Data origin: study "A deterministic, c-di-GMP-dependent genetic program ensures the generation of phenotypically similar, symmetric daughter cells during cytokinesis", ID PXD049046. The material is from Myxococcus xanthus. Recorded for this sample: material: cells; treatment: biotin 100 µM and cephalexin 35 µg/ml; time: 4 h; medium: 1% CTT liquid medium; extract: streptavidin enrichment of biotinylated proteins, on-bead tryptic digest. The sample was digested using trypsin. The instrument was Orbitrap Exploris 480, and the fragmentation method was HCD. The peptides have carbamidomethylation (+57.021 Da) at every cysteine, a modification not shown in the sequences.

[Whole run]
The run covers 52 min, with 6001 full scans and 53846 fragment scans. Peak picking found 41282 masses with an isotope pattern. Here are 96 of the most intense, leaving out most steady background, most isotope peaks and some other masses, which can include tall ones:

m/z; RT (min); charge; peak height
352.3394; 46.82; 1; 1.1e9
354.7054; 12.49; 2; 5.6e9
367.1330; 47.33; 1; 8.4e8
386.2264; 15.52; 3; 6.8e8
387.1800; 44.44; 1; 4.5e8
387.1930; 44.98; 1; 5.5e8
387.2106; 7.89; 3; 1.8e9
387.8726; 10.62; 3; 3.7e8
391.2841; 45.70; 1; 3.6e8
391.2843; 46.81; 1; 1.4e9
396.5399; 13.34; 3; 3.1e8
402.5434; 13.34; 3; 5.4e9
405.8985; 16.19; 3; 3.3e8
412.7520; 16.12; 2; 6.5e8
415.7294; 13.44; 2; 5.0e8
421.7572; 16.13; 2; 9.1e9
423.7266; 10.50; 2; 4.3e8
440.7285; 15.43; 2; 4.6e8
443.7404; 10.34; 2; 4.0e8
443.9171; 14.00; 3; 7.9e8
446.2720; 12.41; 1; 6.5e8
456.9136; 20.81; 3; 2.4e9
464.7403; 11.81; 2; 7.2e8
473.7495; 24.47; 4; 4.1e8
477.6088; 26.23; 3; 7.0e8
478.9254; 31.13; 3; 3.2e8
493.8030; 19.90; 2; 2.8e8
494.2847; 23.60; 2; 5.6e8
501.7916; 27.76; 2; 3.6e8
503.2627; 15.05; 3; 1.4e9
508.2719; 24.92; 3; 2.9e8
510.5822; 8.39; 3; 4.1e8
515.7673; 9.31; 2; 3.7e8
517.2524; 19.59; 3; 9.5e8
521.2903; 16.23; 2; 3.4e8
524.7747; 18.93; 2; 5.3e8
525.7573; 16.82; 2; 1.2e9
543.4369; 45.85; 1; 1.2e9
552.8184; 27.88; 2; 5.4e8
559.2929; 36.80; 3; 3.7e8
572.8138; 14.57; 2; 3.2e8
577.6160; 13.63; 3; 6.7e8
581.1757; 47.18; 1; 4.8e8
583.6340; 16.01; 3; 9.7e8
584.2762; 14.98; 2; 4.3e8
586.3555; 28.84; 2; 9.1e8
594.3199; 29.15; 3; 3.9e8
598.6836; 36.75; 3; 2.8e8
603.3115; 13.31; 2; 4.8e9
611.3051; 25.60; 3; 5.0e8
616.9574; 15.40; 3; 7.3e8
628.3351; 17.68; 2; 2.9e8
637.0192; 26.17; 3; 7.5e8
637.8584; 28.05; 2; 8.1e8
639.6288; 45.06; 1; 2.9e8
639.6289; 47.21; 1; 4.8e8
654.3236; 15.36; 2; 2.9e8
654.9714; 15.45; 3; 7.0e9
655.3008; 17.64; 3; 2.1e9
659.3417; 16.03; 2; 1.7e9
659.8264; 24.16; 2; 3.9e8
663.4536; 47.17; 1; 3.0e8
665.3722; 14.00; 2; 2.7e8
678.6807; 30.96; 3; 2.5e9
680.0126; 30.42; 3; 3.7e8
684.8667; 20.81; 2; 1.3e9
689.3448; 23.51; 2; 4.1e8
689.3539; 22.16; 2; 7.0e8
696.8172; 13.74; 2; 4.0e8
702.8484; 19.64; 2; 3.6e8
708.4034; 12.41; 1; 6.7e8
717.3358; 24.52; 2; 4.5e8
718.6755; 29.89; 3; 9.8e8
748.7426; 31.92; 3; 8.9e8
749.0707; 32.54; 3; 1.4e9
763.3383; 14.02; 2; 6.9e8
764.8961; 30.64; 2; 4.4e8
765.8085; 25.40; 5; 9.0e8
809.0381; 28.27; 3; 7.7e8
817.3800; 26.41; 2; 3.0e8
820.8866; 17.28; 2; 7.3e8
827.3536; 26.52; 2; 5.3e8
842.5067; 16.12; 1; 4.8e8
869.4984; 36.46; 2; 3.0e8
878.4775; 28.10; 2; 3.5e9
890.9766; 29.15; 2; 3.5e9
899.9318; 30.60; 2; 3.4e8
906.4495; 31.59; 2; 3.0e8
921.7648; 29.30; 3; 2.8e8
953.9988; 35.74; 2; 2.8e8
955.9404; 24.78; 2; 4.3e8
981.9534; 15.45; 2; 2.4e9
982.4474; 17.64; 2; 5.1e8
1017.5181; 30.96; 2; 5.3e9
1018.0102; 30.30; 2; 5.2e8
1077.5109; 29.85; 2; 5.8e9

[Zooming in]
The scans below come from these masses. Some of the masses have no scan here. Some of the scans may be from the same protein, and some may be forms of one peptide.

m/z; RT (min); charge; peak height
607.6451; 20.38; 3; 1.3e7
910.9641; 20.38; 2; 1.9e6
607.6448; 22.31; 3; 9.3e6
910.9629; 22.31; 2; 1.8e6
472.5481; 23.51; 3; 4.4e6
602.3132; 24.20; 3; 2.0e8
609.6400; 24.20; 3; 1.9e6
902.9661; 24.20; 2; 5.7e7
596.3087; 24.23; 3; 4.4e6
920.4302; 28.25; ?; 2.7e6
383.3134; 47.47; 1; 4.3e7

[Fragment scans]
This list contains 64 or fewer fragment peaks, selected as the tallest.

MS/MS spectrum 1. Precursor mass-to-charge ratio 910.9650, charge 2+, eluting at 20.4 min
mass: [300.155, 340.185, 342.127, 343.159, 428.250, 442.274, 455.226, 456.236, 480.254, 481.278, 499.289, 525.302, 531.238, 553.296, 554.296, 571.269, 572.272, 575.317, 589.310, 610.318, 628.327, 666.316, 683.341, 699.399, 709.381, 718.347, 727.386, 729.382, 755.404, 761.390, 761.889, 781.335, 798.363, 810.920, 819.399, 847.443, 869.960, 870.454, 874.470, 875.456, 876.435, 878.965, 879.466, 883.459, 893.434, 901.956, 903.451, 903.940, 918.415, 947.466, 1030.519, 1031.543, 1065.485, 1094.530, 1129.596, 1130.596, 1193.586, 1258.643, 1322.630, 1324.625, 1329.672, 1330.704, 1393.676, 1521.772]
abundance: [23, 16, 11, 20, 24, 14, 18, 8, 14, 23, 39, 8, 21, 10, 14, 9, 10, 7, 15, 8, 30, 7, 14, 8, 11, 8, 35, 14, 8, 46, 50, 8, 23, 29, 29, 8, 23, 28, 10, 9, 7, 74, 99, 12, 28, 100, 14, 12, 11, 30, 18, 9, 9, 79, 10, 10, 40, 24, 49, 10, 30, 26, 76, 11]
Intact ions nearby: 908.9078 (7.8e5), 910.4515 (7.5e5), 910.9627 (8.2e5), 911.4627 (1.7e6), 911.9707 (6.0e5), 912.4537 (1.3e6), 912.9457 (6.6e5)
Peptide candidates:
1) EAVKAEVFQTEM(+15.99)GPLR (prob. 99%)
From: diguanylate cyclase (MXAN_3705, Q1D632)
Peak annotations: 442.274: y4 | 589.310: y5 | 718.347: y6 | 819.399: y7 | 947.466: y8 | 1094.530: y9 | 1193.586: y10 | 1322.630: y11 | 1393.676: y12 | 1521.772: y13 | 761.390: y13²⁺ | 810.920: y14²⁺ | 300.155: b3 | 428.250: b4 | 499.289: b5 | 628.327: b6 | 727.386: b7 | 874.470: b8 | 755.404: y7-CH4SO | 883.459: y8-CH4SO | 1129.596: y10-CH4SO | 1258.643: y11-CH4SO | 1329.672: y12-CH4SO | 481.278: b5-H2O | 610.318: b6-H2O | 709.381: b7-H2O | 699.399: a7 | 878.965: prec-CH4SO²⁺ | 901.956: prec-H2O²⁺ | 761.889: y13²⁺ iso1 | 879.466: prec-CH4SO²⁺ iso1 | 1130.596: y10-CH4SO iso1

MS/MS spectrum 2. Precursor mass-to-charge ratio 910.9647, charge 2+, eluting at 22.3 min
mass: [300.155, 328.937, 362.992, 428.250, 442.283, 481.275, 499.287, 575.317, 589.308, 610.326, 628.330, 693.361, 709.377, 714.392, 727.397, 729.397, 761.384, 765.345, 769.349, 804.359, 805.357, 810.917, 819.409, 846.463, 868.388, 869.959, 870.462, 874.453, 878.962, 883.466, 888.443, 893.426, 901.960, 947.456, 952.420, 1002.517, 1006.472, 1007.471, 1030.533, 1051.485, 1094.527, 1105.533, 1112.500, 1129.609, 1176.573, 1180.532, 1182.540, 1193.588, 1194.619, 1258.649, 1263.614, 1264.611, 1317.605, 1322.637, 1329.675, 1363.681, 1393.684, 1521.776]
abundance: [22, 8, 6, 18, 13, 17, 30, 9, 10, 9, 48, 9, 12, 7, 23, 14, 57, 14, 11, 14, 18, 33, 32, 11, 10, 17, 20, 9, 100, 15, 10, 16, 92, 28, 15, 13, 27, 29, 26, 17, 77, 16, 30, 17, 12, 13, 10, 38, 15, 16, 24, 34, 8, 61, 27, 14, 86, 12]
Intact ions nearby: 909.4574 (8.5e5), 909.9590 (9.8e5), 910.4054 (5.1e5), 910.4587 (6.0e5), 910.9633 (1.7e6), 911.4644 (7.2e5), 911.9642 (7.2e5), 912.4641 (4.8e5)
Same precursor as scan 1, but 2 min later. The peaks in common include that scan's y8, y9, y10, y11, y12, y13, y13²⁺ and y14²⁺.
Peptide candidates:
1) EAVKAEVFQTEM(+15.99)GPLR (prob. 99%)
From: diguanylate cyclase (MXAN_3705, Q1D632)
Peak annotations: 442.283: y4 | 589.308: y5 | 819.409: y7 | 947.456: y8 | 1094.527: y9 | 1193.588: y10 | 1322.637: y11 | 1393.684: y12 | 1521.776: y13 | 761.384: y13²⁺ | 810.917: y14²⁺ | 300.155: b3 | 428.250: b4 | 499.287: b5 | 628.330: b6 | 727.397: b7 | 874.453: b8 | 1002.517: b9 | 883.466: y8-CH4SO | 1030.533: y9-CH4SO | 1176.573: y10-NH3 | 1329.675: y12-CH4SO | 481.275: b5-H2O | 610.326: b6-H2O | 709.377: b7-H2O | 878.962: prec-CH4SO²⁺ | 901.960: prec-H2O²⁺

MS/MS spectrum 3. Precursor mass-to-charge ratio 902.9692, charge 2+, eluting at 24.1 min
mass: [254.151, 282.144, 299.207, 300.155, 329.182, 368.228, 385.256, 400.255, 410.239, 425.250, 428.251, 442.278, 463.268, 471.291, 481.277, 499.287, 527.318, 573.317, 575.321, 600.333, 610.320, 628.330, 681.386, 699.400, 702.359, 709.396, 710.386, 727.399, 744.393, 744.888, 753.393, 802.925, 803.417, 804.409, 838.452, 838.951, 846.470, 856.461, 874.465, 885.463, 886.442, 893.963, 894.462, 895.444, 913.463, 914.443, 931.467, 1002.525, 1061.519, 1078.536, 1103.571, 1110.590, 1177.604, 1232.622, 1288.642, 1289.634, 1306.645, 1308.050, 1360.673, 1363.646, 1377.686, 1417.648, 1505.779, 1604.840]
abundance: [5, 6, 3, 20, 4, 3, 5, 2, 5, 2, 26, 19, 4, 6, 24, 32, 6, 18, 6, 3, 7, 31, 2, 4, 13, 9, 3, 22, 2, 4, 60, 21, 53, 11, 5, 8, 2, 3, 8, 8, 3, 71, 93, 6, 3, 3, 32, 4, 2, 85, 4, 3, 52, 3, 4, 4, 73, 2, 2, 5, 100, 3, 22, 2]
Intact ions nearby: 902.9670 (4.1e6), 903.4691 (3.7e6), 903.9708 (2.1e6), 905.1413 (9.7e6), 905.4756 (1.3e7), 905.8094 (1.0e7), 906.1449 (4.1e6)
Compared with scan 2, this peptide measures about 15.99 Da lighter. The peaks in common include scan 2's b3, b4, b5, b6, b7, b8, b9 and y4. Moved by the same mass: scan 2's y5 to 573.317, y8 to 931.467, y9 to 1078.536, y10 to 1177.604, y11 to 1306.645.
Peptide candidates:
1) EAVKAEVFQTEMGPLR (prob. 99%)
From: diguanylate cyclase (MXAN_3705, Q1D632)
Peak annotations: 385.256: y3 | 442.278: y4 | 573.317: y5 | 702.359: y6 | 931.467: y8 | 1078.536: y9 | 1177.604: y10 | 1306.645: y11 | 1377.686: y12 | 1505.779: y13 | 753.393: y13²⁺ | 1604.840: y14 | 802.925: y14²⁺ | 838.452: y15²⁺ | 300.155: b3 | 428.251: b4 | 499.287: b5 | 628.330: b6 | 727.399: b7 | 874.465: b8 | 1002.525: b9 | 1103.571: b10 | 1232.622: b11 | 1363.646: b12 | 368.228: y3-NH3 | 425.250: y4-NH3 | 913.463: y8-H2O | 914.443: y8-NH3 | 1061.519: y9-NH3 | 1288.642: y11-H2O | 744.393: y13-H2O²⁺ | 282.144: b3-H2O | 410.239: b4-H2O | 481.277: b5-H2O | 610.320: b6-H2O | 856.461: b8-H2O | 400.255: a4 | 471.291: a5 | 600.333: a6 | 699.400: a7 | 846.470: a8 | 893.963: prec-H2O²⁺ | 894.462: prec-NH3²⁺ | 299.207: internal AVK | 329.182: internal KAE | 838.951: y15²⁺ iso1

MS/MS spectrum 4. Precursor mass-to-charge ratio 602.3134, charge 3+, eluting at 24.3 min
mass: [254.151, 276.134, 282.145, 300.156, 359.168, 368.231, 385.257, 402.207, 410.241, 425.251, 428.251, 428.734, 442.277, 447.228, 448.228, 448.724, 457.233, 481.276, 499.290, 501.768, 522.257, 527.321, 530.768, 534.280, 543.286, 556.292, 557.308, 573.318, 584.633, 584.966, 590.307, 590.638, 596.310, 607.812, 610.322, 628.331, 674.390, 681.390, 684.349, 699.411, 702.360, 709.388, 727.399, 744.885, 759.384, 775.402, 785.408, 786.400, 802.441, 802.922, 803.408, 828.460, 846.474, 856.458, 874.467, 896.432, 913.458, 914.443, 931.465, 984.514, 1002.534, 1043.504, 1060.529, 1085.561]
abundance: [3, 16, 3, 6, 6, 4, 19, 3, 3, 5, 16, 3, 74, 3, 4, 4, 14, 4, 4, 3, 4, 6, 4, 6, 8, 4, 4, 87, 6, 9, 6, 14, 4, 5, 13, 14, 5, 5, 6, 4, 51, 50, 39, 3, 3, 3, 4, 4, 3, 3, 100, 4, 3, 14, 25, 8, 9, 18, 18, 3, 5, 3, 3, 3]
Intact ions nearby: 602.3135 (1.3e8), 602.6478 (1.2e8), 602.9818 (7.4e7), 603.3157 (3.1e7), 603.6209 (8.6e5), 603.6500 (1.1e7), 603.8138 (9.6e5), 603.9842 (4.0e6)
The same neutral mass as scan 3, in a different charge state and at about the same time. Recurring here: that scan's b8, b9, y3, y4, y5, y6, y8 and y14²⁺.
Peptide candidates:
1) EAVKAEVFQTEMGPLR (prob. 99%)
From: diguanylate cyclase (MXAN_3705, Q1D632)
Peak annotations: 385.257: y3 | 442.277: y4 | 573.318: y5 | 702.360: y6 | 803.408: y7 | 402.207: y7²⁺ | 931.465: y8 | 802.922: y14²⁺ | 300.156: b3 | 428.251: b4 | 499.290: b5 | 628.331: b6 | 727.399: b7 | 874.467: b8 | 1002.534: b9 | 501.768: b9²⁺ | 368.231: y3-NH3 | 425.251: y4-NH3 | 556.292: y5-NH3 | 684.349: y6-H2O | 913.458: y8-H2O | 914.443: y8-NH3 | 457.233: y8-H2O²⁺ | 1060.529: y9-H2O | 530.768: y9-H2O²⁺ | 744.885: y13-NH3²⁺ | 282.145: b3-H2O | 410.241: b4-H2O | 481.276: b5-H2O | 610.322: b6-H2O | 709.388: b7-H2O | 856.458: b8-H2O | 428.734: b8-H2O²⁺ | 984.514: b9-H2O | 1085.561: b10-H2O | 543.286: b10-H2O²⁺ | 607.812: b11-H2O²⁺ | 846.474: a8 | 596.310: prec-H2O³⁺ | 276.134: internal FQ

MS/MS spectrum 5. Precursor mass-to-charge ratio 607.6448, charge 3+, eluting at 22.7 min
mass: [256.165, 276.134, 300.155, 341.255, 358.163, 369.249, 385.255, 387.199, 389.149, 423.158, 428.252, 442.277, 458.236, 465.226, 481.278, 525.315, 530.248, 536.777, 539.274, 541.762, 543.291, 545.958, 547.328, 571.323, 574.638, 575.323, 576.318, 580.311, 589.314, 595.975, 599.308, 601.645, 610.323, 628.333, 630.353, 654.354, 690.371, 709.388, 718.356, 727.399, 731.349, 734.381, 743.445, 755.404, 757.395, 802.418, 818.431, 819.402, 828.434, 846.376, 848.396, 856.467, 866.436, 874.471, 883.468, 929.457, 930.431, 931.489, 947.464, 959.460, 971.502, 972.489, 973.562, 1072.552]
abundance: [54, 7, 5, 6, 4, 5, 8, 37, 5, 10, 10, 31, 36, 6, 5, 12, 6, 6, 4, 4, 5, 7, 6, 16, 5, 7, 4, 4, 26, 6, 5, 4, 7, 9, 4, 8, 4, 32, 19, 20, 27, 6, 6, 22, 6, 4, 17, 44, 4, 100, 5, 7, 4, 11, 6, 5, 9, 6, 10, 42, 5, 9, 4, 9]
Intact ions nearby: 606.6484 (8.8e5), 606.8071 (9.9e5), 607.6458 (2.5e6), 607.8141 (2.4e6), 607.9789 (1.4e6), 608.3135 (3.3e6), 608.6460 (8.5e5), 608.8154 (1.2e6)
The same neutral mass as scan 2, in a different charge state and at about the same time. The peaks in common include that scan's b4, b6, b7, b8, y4, y5, y7 and y8.
Peptide candidates:
1) EAVKAEVFQTEM(+15.99)GPLR (prob. 99%)
From: diguanylate cyclase (MXAN_3705, Q1D632)
Peak annotations: 385.255: y3 | 442.277: y4 | 589.314: y5 | 718.356: y6 | 819.402: y7 | 947.464: y8 | 300.155: b3 | 428.252: b4 | 628.333: b6 | 727.399: b7 | 874.471: b8 | 525.315: y5-CH4SO | 654.354: y6-CH4SO | 755.404: y7-CH4SO | 883.468: y8-CH4SO | 929.457: y8-H2O | 930.431: y8-NH3 | 465.226: y8-H2O²⁺ | 802.418: y14-NH3²⁺ | 481.278: b5-H2O | 610.323: b6-H2O | 709.388: b7-H2O | 856.467: b8-H2O | 543.291: b10-H2O²⁺ | 601.645: prec-H2O³⁺
Apparently also in the isolation window: AALIDCLAPDR, 2+, precursor 607.81. Ions: 256.165: b3 | 369.249: b4 | 387.199: y3 | 458.236: y4 | 571.323: y5 | 731.349: y6 | 757.395: b7 | 828.434: b8 | 846.376: y7 | 959.460: y8 | 1072.552: y9

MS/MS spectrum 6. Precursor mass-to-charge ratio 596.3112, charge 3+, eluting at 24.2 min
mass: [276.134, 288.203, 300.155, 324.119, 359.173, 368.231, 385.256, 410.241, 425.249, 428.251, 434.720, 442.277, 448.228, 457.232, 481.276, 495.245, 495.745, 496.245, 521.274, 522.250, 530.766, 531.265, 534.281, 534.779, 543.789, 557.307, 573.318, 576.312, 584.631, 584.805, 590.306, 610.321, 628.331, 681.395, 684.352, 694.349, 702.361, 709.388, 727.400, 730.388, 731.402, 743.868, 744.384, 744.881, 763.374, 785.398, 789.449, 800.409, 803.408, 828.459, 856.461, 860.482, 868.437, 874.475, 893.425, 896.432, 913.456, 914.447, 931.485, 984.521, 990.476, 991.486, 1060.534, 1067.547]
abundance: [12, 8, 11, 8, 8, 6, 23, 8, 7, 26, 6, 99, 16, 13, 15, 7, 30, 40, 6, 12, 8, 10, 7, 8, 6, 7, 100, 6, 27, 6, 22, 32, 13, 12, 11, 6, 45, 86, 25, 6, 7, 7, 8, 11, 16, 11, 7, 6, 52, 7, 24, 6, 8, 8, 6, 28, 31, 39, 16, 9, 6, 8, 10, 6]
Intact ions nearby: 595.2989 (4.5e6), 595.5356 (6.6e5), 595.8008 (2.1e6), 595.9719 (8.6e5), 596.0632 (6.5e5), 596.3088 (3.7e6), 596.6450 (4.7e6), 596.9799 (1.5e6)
Peptide candidates:
1) EAVKAEVFQT(-18.01)EMGPLR (prob. 30%)
From: diguanylate cyclase (MXAN_3705, Q1D632), if the peptide is right
Peak annotations: 288.203: y2 | 385.256: y3 | 442.277: y4 | 573.318: y5 | 702.361: y6 | 785.398: y7 | 913.456: y8 | 457.232: y8²⁺ | 1060.534: y9 | 530.766: y9²⁺ | 744.384: y13²⁺ | 300.155: b3 | 428.251: b4 | 628.331: b6 | 727.400: b7 | 874.475: b8 | 368.231: y3-NH3 | 425.249: y4-NH3 | 684.352: y6-H2O | 896.432: y8-NH3 | 448.228: y8-H2O²⁺ | 522.250: y9-NH3²⁺ | 410.241: b4-H2O | 481.276: b5-H2O | 610.321: b6-H2O | 709.388: b7-H2O | 856.461: b8-H2O | 984.521: b9-H2O | 1067.547: b10-H2O | 534.281: b10-H2O²⁺ | 590.306: prec-H2O³⁺ | 276.134: internal FQ | 359.173: internal FQT(-18.01) | 531.265: y9²⁺ iso1 | 534.779: b10-H2O²⁺ iso1 | 744.881: y13²⁺ iso1

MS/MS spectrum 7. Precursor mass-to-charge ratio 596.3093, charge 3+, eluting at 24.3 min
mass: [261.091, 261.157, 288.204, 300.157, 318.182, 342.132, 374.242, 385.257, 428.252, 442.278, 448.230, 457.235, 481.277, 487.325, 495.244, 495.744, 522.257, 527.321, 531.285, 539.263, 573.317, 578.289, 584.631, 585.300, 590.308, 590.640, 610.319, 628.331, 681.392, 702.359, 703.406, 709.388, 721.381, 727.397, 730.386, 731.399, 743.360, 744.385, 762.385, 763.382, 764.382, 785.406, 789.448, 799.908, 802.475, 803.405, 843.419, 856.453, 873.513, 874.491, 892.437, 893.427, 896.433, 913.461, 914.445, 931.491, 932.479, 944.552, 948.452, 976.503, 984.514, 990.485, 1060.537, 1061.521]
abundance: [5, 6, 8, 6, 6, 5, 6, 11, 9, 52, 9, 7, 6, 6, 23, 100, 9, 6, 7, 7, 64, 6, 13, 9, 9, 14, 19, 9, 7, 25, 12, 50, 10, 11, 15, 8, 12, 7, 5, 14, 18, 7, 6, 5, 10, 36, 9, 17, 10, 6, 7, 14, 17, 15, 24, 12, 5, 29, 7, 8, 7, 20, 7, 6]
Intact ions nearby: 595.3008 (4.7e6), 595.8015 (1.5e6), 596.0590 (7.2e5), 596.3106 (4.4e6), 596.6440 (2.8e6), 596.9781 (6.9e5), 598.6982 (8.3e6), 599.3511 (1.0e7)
Peptide candidates:
1) EAVKAEVFQT(-18.01)EMGPLR (prob. 45%)
From: diguanylate cyclase (MXAN_3705, Q1D632), if the peptide is right
Peak annotations: 288.204: y2 | 385.257: y3 | 442.278: y4 | 573.317: y5 | 702.359: y6 | 785.406: y7 | 913.461: y8 | 457.235: y8²⁺ | 1060.537: y9 | 744.385: y13²⁺ | 300.157: b3 | 428.252: b4 | 628.331: b6 | 727.397: b7 | 896.433: y8-NH3 | 448.230: y8-H2O²⁺ | 522.257: y9-NH3²⁺ | 481.277: b5-H2O | 610.319: b6-H2O | 709.388: b7-H2O | 856.453: b8-H2O | 984.514: b9-H2O | 590.308: prec-H2O³⁺ | 590.640: prec-NH3³⁺ | 261.091: internal EM

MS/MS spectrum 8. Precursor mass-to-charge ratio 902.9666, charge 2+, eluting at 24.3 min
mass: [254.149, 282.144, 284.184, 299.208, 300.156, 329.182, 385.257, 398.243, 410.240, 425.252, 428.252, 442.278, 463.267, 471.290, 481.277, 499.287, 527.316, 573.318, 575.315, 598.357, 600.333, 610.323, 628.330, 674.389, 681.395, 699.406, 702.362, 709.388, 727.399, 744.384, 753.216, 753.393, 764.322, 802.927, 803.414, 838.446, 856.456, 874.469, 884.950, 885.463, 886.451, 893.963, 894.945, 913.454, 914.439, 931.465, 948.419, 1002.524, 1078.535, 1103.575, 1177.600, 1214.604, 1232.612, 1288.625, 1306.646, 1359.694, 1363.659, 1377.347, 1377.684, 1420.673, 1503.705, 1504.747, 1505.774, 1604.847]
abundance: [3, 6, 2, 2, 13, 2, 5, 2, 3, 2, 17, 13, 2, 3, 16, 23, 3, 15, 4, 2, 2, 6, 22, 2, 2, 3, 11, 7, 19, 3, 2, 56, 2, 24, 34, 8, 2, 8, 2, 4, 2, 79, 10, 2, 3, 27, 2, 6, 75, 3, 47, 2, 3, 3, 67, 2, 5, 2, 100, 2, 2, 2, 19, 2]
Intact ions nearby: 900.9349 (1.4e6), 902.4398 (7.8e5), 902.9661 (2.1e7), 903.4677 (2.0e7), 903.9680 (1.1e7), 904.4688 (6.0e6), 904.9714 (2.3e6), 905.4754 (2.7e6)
Same neutral mass as scan 4, in a different charge state and at about the same time. The peaks in common include that scan's b9, y3, y4, y5, y6, y7, y8 and y14²⁺.
Peptide candidates:
1) EAVKAEVFQTEMGPLR (prob. 99%)
From: diguanylate cyclase (MXAN_3705, Q1D632)
Peak annotations: 385.257: y3 | 442.278: y4 | 573.318: y5 | 702.362: y6 | 803.414: y7 | 931.465: y8 | 1078.535: y9 | 1177.600: y10 | 1306.646: y11 | 1377.684: y12 | 1505.774: y13 | 753.393: y13²⁺ | 1604.847: y14 | 802.927: y14²⁺ | 838.446: y15²⁺ | 300.156: b3 | 428.252: b4 | 499.287: b5 | 628.330: b6 | 727.399: b7 | 874.469: b8 | 1002.524: b9 | 1103.575: b10 | 1232.612: b11 | 1363.659: b12 | 1420.673: b13 | 425.252: y4-NH3 | 913.454: y8-H2O | 914.439: y8-NH3 | 1288.625: y11-H2O | 744.384: y13-H2O²⁺ | 282.144: b3-H2O | 410.240: b4-H2O | 481.277: b5-H2O | 610.323: b6-H2O | 709.388: b7-H2O | 856.456: b8-H2O | 1214.604: b11-H2O | 471.290: a5 | 600.333: a6 | 699.406: a7 | 893.963: prec-H2O²⁺ | 299.208: internal AVK | 329.182: internal KAE

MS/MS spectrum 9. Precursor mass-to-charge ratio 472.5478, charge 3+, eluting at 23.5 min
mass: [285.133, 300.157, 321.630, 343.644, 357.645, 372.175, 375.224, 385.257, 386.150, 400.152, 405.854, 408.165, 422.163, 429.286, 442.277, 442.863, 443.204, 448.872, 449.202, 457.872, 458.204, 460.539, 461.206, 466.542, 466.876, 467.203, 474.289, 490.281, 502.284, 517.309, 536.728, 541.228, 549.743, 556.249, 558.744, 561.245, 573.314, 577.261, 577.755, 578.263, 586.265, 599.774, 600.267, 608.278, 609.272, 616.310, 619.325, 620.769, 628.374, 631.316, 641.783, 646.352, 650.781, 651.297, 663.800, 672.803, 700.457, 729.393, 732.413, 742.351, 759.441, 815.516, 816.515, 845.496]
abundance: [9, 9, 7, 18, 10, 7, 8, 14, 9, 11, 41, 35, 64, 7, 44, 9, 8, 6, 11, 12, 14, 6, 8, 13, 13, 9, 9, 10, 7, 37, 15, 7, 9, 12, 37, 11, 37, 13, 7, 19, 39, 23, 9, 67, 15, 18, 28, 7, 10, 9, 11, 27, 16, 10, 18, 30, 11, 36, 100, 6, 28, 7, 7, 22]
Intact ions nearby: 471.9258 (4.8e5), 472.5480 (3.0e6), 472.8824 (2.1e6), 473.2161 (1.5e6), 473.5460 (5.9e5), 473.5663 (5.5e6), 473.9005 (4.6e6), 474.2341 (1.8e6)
Relative to scan 4, the neutral mass is about 389.30 Da lighter. The peaks in common include that scan's y3, y4 and y5. Moved by the same mass, divided by the ion's charge: scan 4's y14²⁺ to 608.278 (y10²⁺ here).
Peptide candidates:
1) AEVFQTEMGPLR plus a calcium ion in place of two protons (+37.947 Da), site not determined (prob. 90%)
From: diguanylate cyclase (MXAN_3705, Q1D632)
Peak annotations: 385.257: y3 | 442.277: y4 | 573.314: y5 | 558.744: y9²⁺ | 608.278: y10²⁺ | 405.854: y10³⁺ | 672.803: y11²⁺ | 448.872: y11³⁺ | 300.157: b3 | 549.743: y9-H2O²⁺ | 663.800: y11-H2O²⁺ | 466.542: prec-H2O³⁺ | 466.876: prec-NH3³⁺ | 449.202: y11³⁺ iso1

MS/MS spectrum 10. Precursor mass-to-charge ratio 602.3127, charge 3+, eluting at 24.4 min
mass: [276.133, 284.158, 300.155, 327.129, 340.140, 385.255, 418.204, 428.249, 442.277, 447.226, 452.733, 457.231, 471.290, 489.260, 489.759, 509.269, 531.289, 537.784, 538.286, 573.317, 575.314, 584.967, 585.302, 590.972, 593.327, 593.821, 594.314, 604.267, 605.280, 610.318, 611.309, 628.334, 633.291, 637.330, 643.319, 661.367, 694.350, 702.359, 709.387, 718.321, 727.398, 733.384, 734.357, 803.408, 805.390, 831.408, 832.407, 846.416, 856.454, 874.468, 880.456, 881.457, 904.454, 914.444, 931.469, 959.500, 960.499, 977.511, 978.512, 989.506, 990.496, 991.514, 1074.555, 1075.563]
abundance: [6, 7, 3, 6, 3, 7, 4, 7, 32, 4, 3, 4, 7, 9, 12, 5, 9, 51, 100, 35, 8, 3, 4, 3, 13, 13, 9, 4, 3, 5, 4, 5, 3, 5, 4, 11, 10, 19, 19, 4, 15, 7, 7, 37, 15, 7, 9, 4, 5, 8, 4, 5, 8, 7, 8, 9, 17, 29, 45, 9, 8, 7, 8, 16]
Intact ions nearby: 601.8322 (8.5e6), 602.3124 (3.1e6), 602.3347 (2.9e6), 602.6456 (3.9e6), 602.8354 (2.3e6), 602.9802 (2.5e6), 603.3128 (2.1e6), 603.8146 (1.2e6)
Same precursor as scan 4 and at about the same time. Recurring here: that scan's b7, b8, y3, y4, y5, y6, y7 and y8.
Peptide candidates:
1) EAVKAEVFQTEMGPLR (prob. 99%)
From: diguanylate cyclase (MXAN_3705, Q1D632)
Peak annotations: 385.255: y3 | 442.277: y4 | 573.317: y5 | 702.359: y6 | 803.408: y7 | 931.469: y8 | 300.155: b3 | 428.249: b4 | 628.334: b6 | 727.398: b7 | 874.468: b8 | 914.444: y8-NH3 | 457.231: y8-H2O²⁺ | 610.318: b6-H2O | 611.309: b6-NH3 | 709.387: b7-H2O | 856.454: b8-H2O | 447.226: internal AEVF
Apparently also in the isolation window: KPPFFDNLPK, 2+, precursor 601.83. Ions: 471.290: y4 | 733.384: y6 | 846.416: b7 | 880.456: y7 | 959.500: b8 | 977.511: y8 | 1074.555: y9

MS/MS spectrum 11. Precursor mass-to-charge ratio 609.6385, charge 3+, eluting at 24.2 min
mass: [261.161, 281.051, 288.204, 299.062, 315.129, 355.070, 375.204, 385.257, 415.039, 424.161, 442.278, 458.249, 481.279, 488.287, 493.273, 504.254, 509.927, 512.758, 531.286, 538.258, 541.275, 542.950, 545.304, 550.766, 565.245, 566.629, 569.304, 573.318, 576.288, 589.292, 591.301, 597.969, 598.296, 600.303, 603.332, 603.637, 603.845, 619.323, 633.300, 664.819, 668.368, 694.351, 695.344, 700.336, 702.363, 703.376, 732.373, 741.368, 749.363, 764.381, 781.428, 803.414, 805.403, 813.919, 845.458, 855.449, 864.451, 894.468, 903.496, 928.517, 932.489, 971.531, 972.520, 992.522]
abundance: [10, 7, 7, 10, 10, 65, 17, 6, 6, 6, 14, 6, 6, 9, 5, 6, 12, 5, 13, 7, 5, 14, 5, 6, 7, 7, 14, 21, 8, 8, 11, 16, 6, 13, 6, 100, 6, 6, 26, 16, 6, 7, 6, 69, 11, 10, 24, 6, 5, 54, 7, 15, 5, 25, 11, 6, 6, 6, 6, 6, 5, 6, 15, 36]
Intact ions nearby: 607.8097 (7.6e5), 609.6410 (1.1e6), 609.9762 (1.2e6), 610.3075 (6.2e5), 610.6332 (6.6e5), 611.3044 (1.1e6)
Peptide candidates: no peptide assigned

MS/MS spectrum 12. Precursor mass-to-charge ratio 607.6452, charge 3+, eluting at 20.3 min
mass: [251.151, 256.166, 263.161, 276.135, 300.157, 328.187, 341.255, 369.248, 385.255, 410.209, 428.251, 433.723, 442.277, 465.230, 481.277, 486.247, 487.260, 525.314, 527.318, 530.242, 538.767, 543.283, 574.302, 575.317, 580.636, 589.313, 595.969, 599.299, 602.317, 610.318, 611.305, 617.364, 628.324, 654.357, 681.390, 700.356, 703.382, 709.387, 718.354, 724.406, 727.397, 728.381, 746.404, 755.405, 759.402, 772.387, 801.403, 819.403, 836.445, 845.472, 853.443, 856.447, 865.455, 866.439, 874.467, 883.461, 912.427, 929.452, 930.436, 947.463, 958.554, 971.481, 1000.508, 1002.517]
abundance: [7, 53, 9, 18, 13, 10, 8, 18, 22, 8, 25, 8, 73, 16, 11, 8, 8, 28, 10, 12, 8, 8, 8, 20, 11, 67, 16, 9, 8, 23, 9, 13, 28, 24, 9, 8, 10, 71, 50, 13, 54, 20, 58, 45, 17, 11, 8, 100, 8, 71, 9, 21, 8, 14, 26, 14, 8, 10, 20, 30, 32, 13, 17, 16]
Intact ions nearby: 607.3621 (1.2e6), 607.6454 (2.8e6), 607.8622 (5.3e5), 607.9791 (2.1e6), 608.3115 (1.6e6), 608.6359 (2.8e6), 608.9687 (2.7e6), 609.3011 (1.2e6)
Same neutral mass as scan 2, at another charge, but 2 min earlier. Recurring here: that scan's b6, b7, b8, b9, y4, y5, y7 and y8.
Peptide candidates:
1) EAVKAEVFQTEM(+15.99)GPLR (prob. 99%)
From: diguanylate cyclase (MXAN_3705, Q1D632)
Peak annotations: 385.255: y3 | 442.277: y4 | 589.313: y5 | 718.354: y6 | 819.403: y7 | 410.209: y7²⁺ | 947.463: y8 | 300.157: b3 | 428.251: b4 | 628.324: b6 | 727.397: b7 | 874.467: b8 | 1002.517: b9 | 525.314: y5-CH4SO | 654.357: y6-CH4SO | 755.405: y7-CH4SO | 883.461: y8-CH4SO | 929.452: y8-H2O | 930.436: y8-NH3 | 465.230: y8-H2O²⁺ | 538.767: y9-H2O²⁺ | 481.277: b5-H2O | 610.318: b6-H2O | 611.305: b6-NH3 | 709.387: b7-H2O | 856.447: b8-H2O | 543.283: b10-H2O²⁺ | 276.135: internal FQ

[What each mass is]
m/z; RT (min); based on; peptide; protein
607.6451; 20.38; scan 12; EAVKAEVFQTEM(+15.99)GPLR; diguanylate cyclase (Q1D632)
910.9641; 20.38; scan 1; EAVKAEVFQTEM(+15.99)GPLR; diguanylate cyclase (Q1D632)
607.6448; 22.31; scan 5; EAVKAEVFQTEM(+15.99)GPLR; diguanylate cyclase (Q1D632)
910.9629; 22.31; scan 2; EAVKAEVFQTEM(+15.99)GPLR; diguanylate cyclase (Q1D632)
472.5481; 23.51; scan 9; AEVFQTEMGPLR + a calcium ion in place of two protons (+37.947 Da) (site open); diguanylate cyclase (Q1D632)
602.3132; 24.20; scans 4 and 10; EAVKAEVFQTEMGPLR; diguanylate cyclase (Q1D632)
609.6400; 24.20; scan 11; no label; -
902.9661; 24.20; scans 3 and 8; EAVKAEVFQTEMGPLR; diguanylate cyclase (Q1D632)
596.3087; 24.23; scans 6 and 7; EAVKAEVFQT(-18.01)EMGPLR (only a guess); diguanylate cyclase (Q1D632), if the peptide is right
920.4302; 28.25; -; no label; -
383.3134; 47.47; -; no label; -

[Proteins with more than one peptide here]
- Scans 1, 2, 3, 4, 5, 8, 9, 10 and 12: 2 peptides of diguanylate cyclase (MXAN_3705, Q1D632). These scans cover residues 637-652 of its 710 residues. Scans 6 and 7 may belong here too.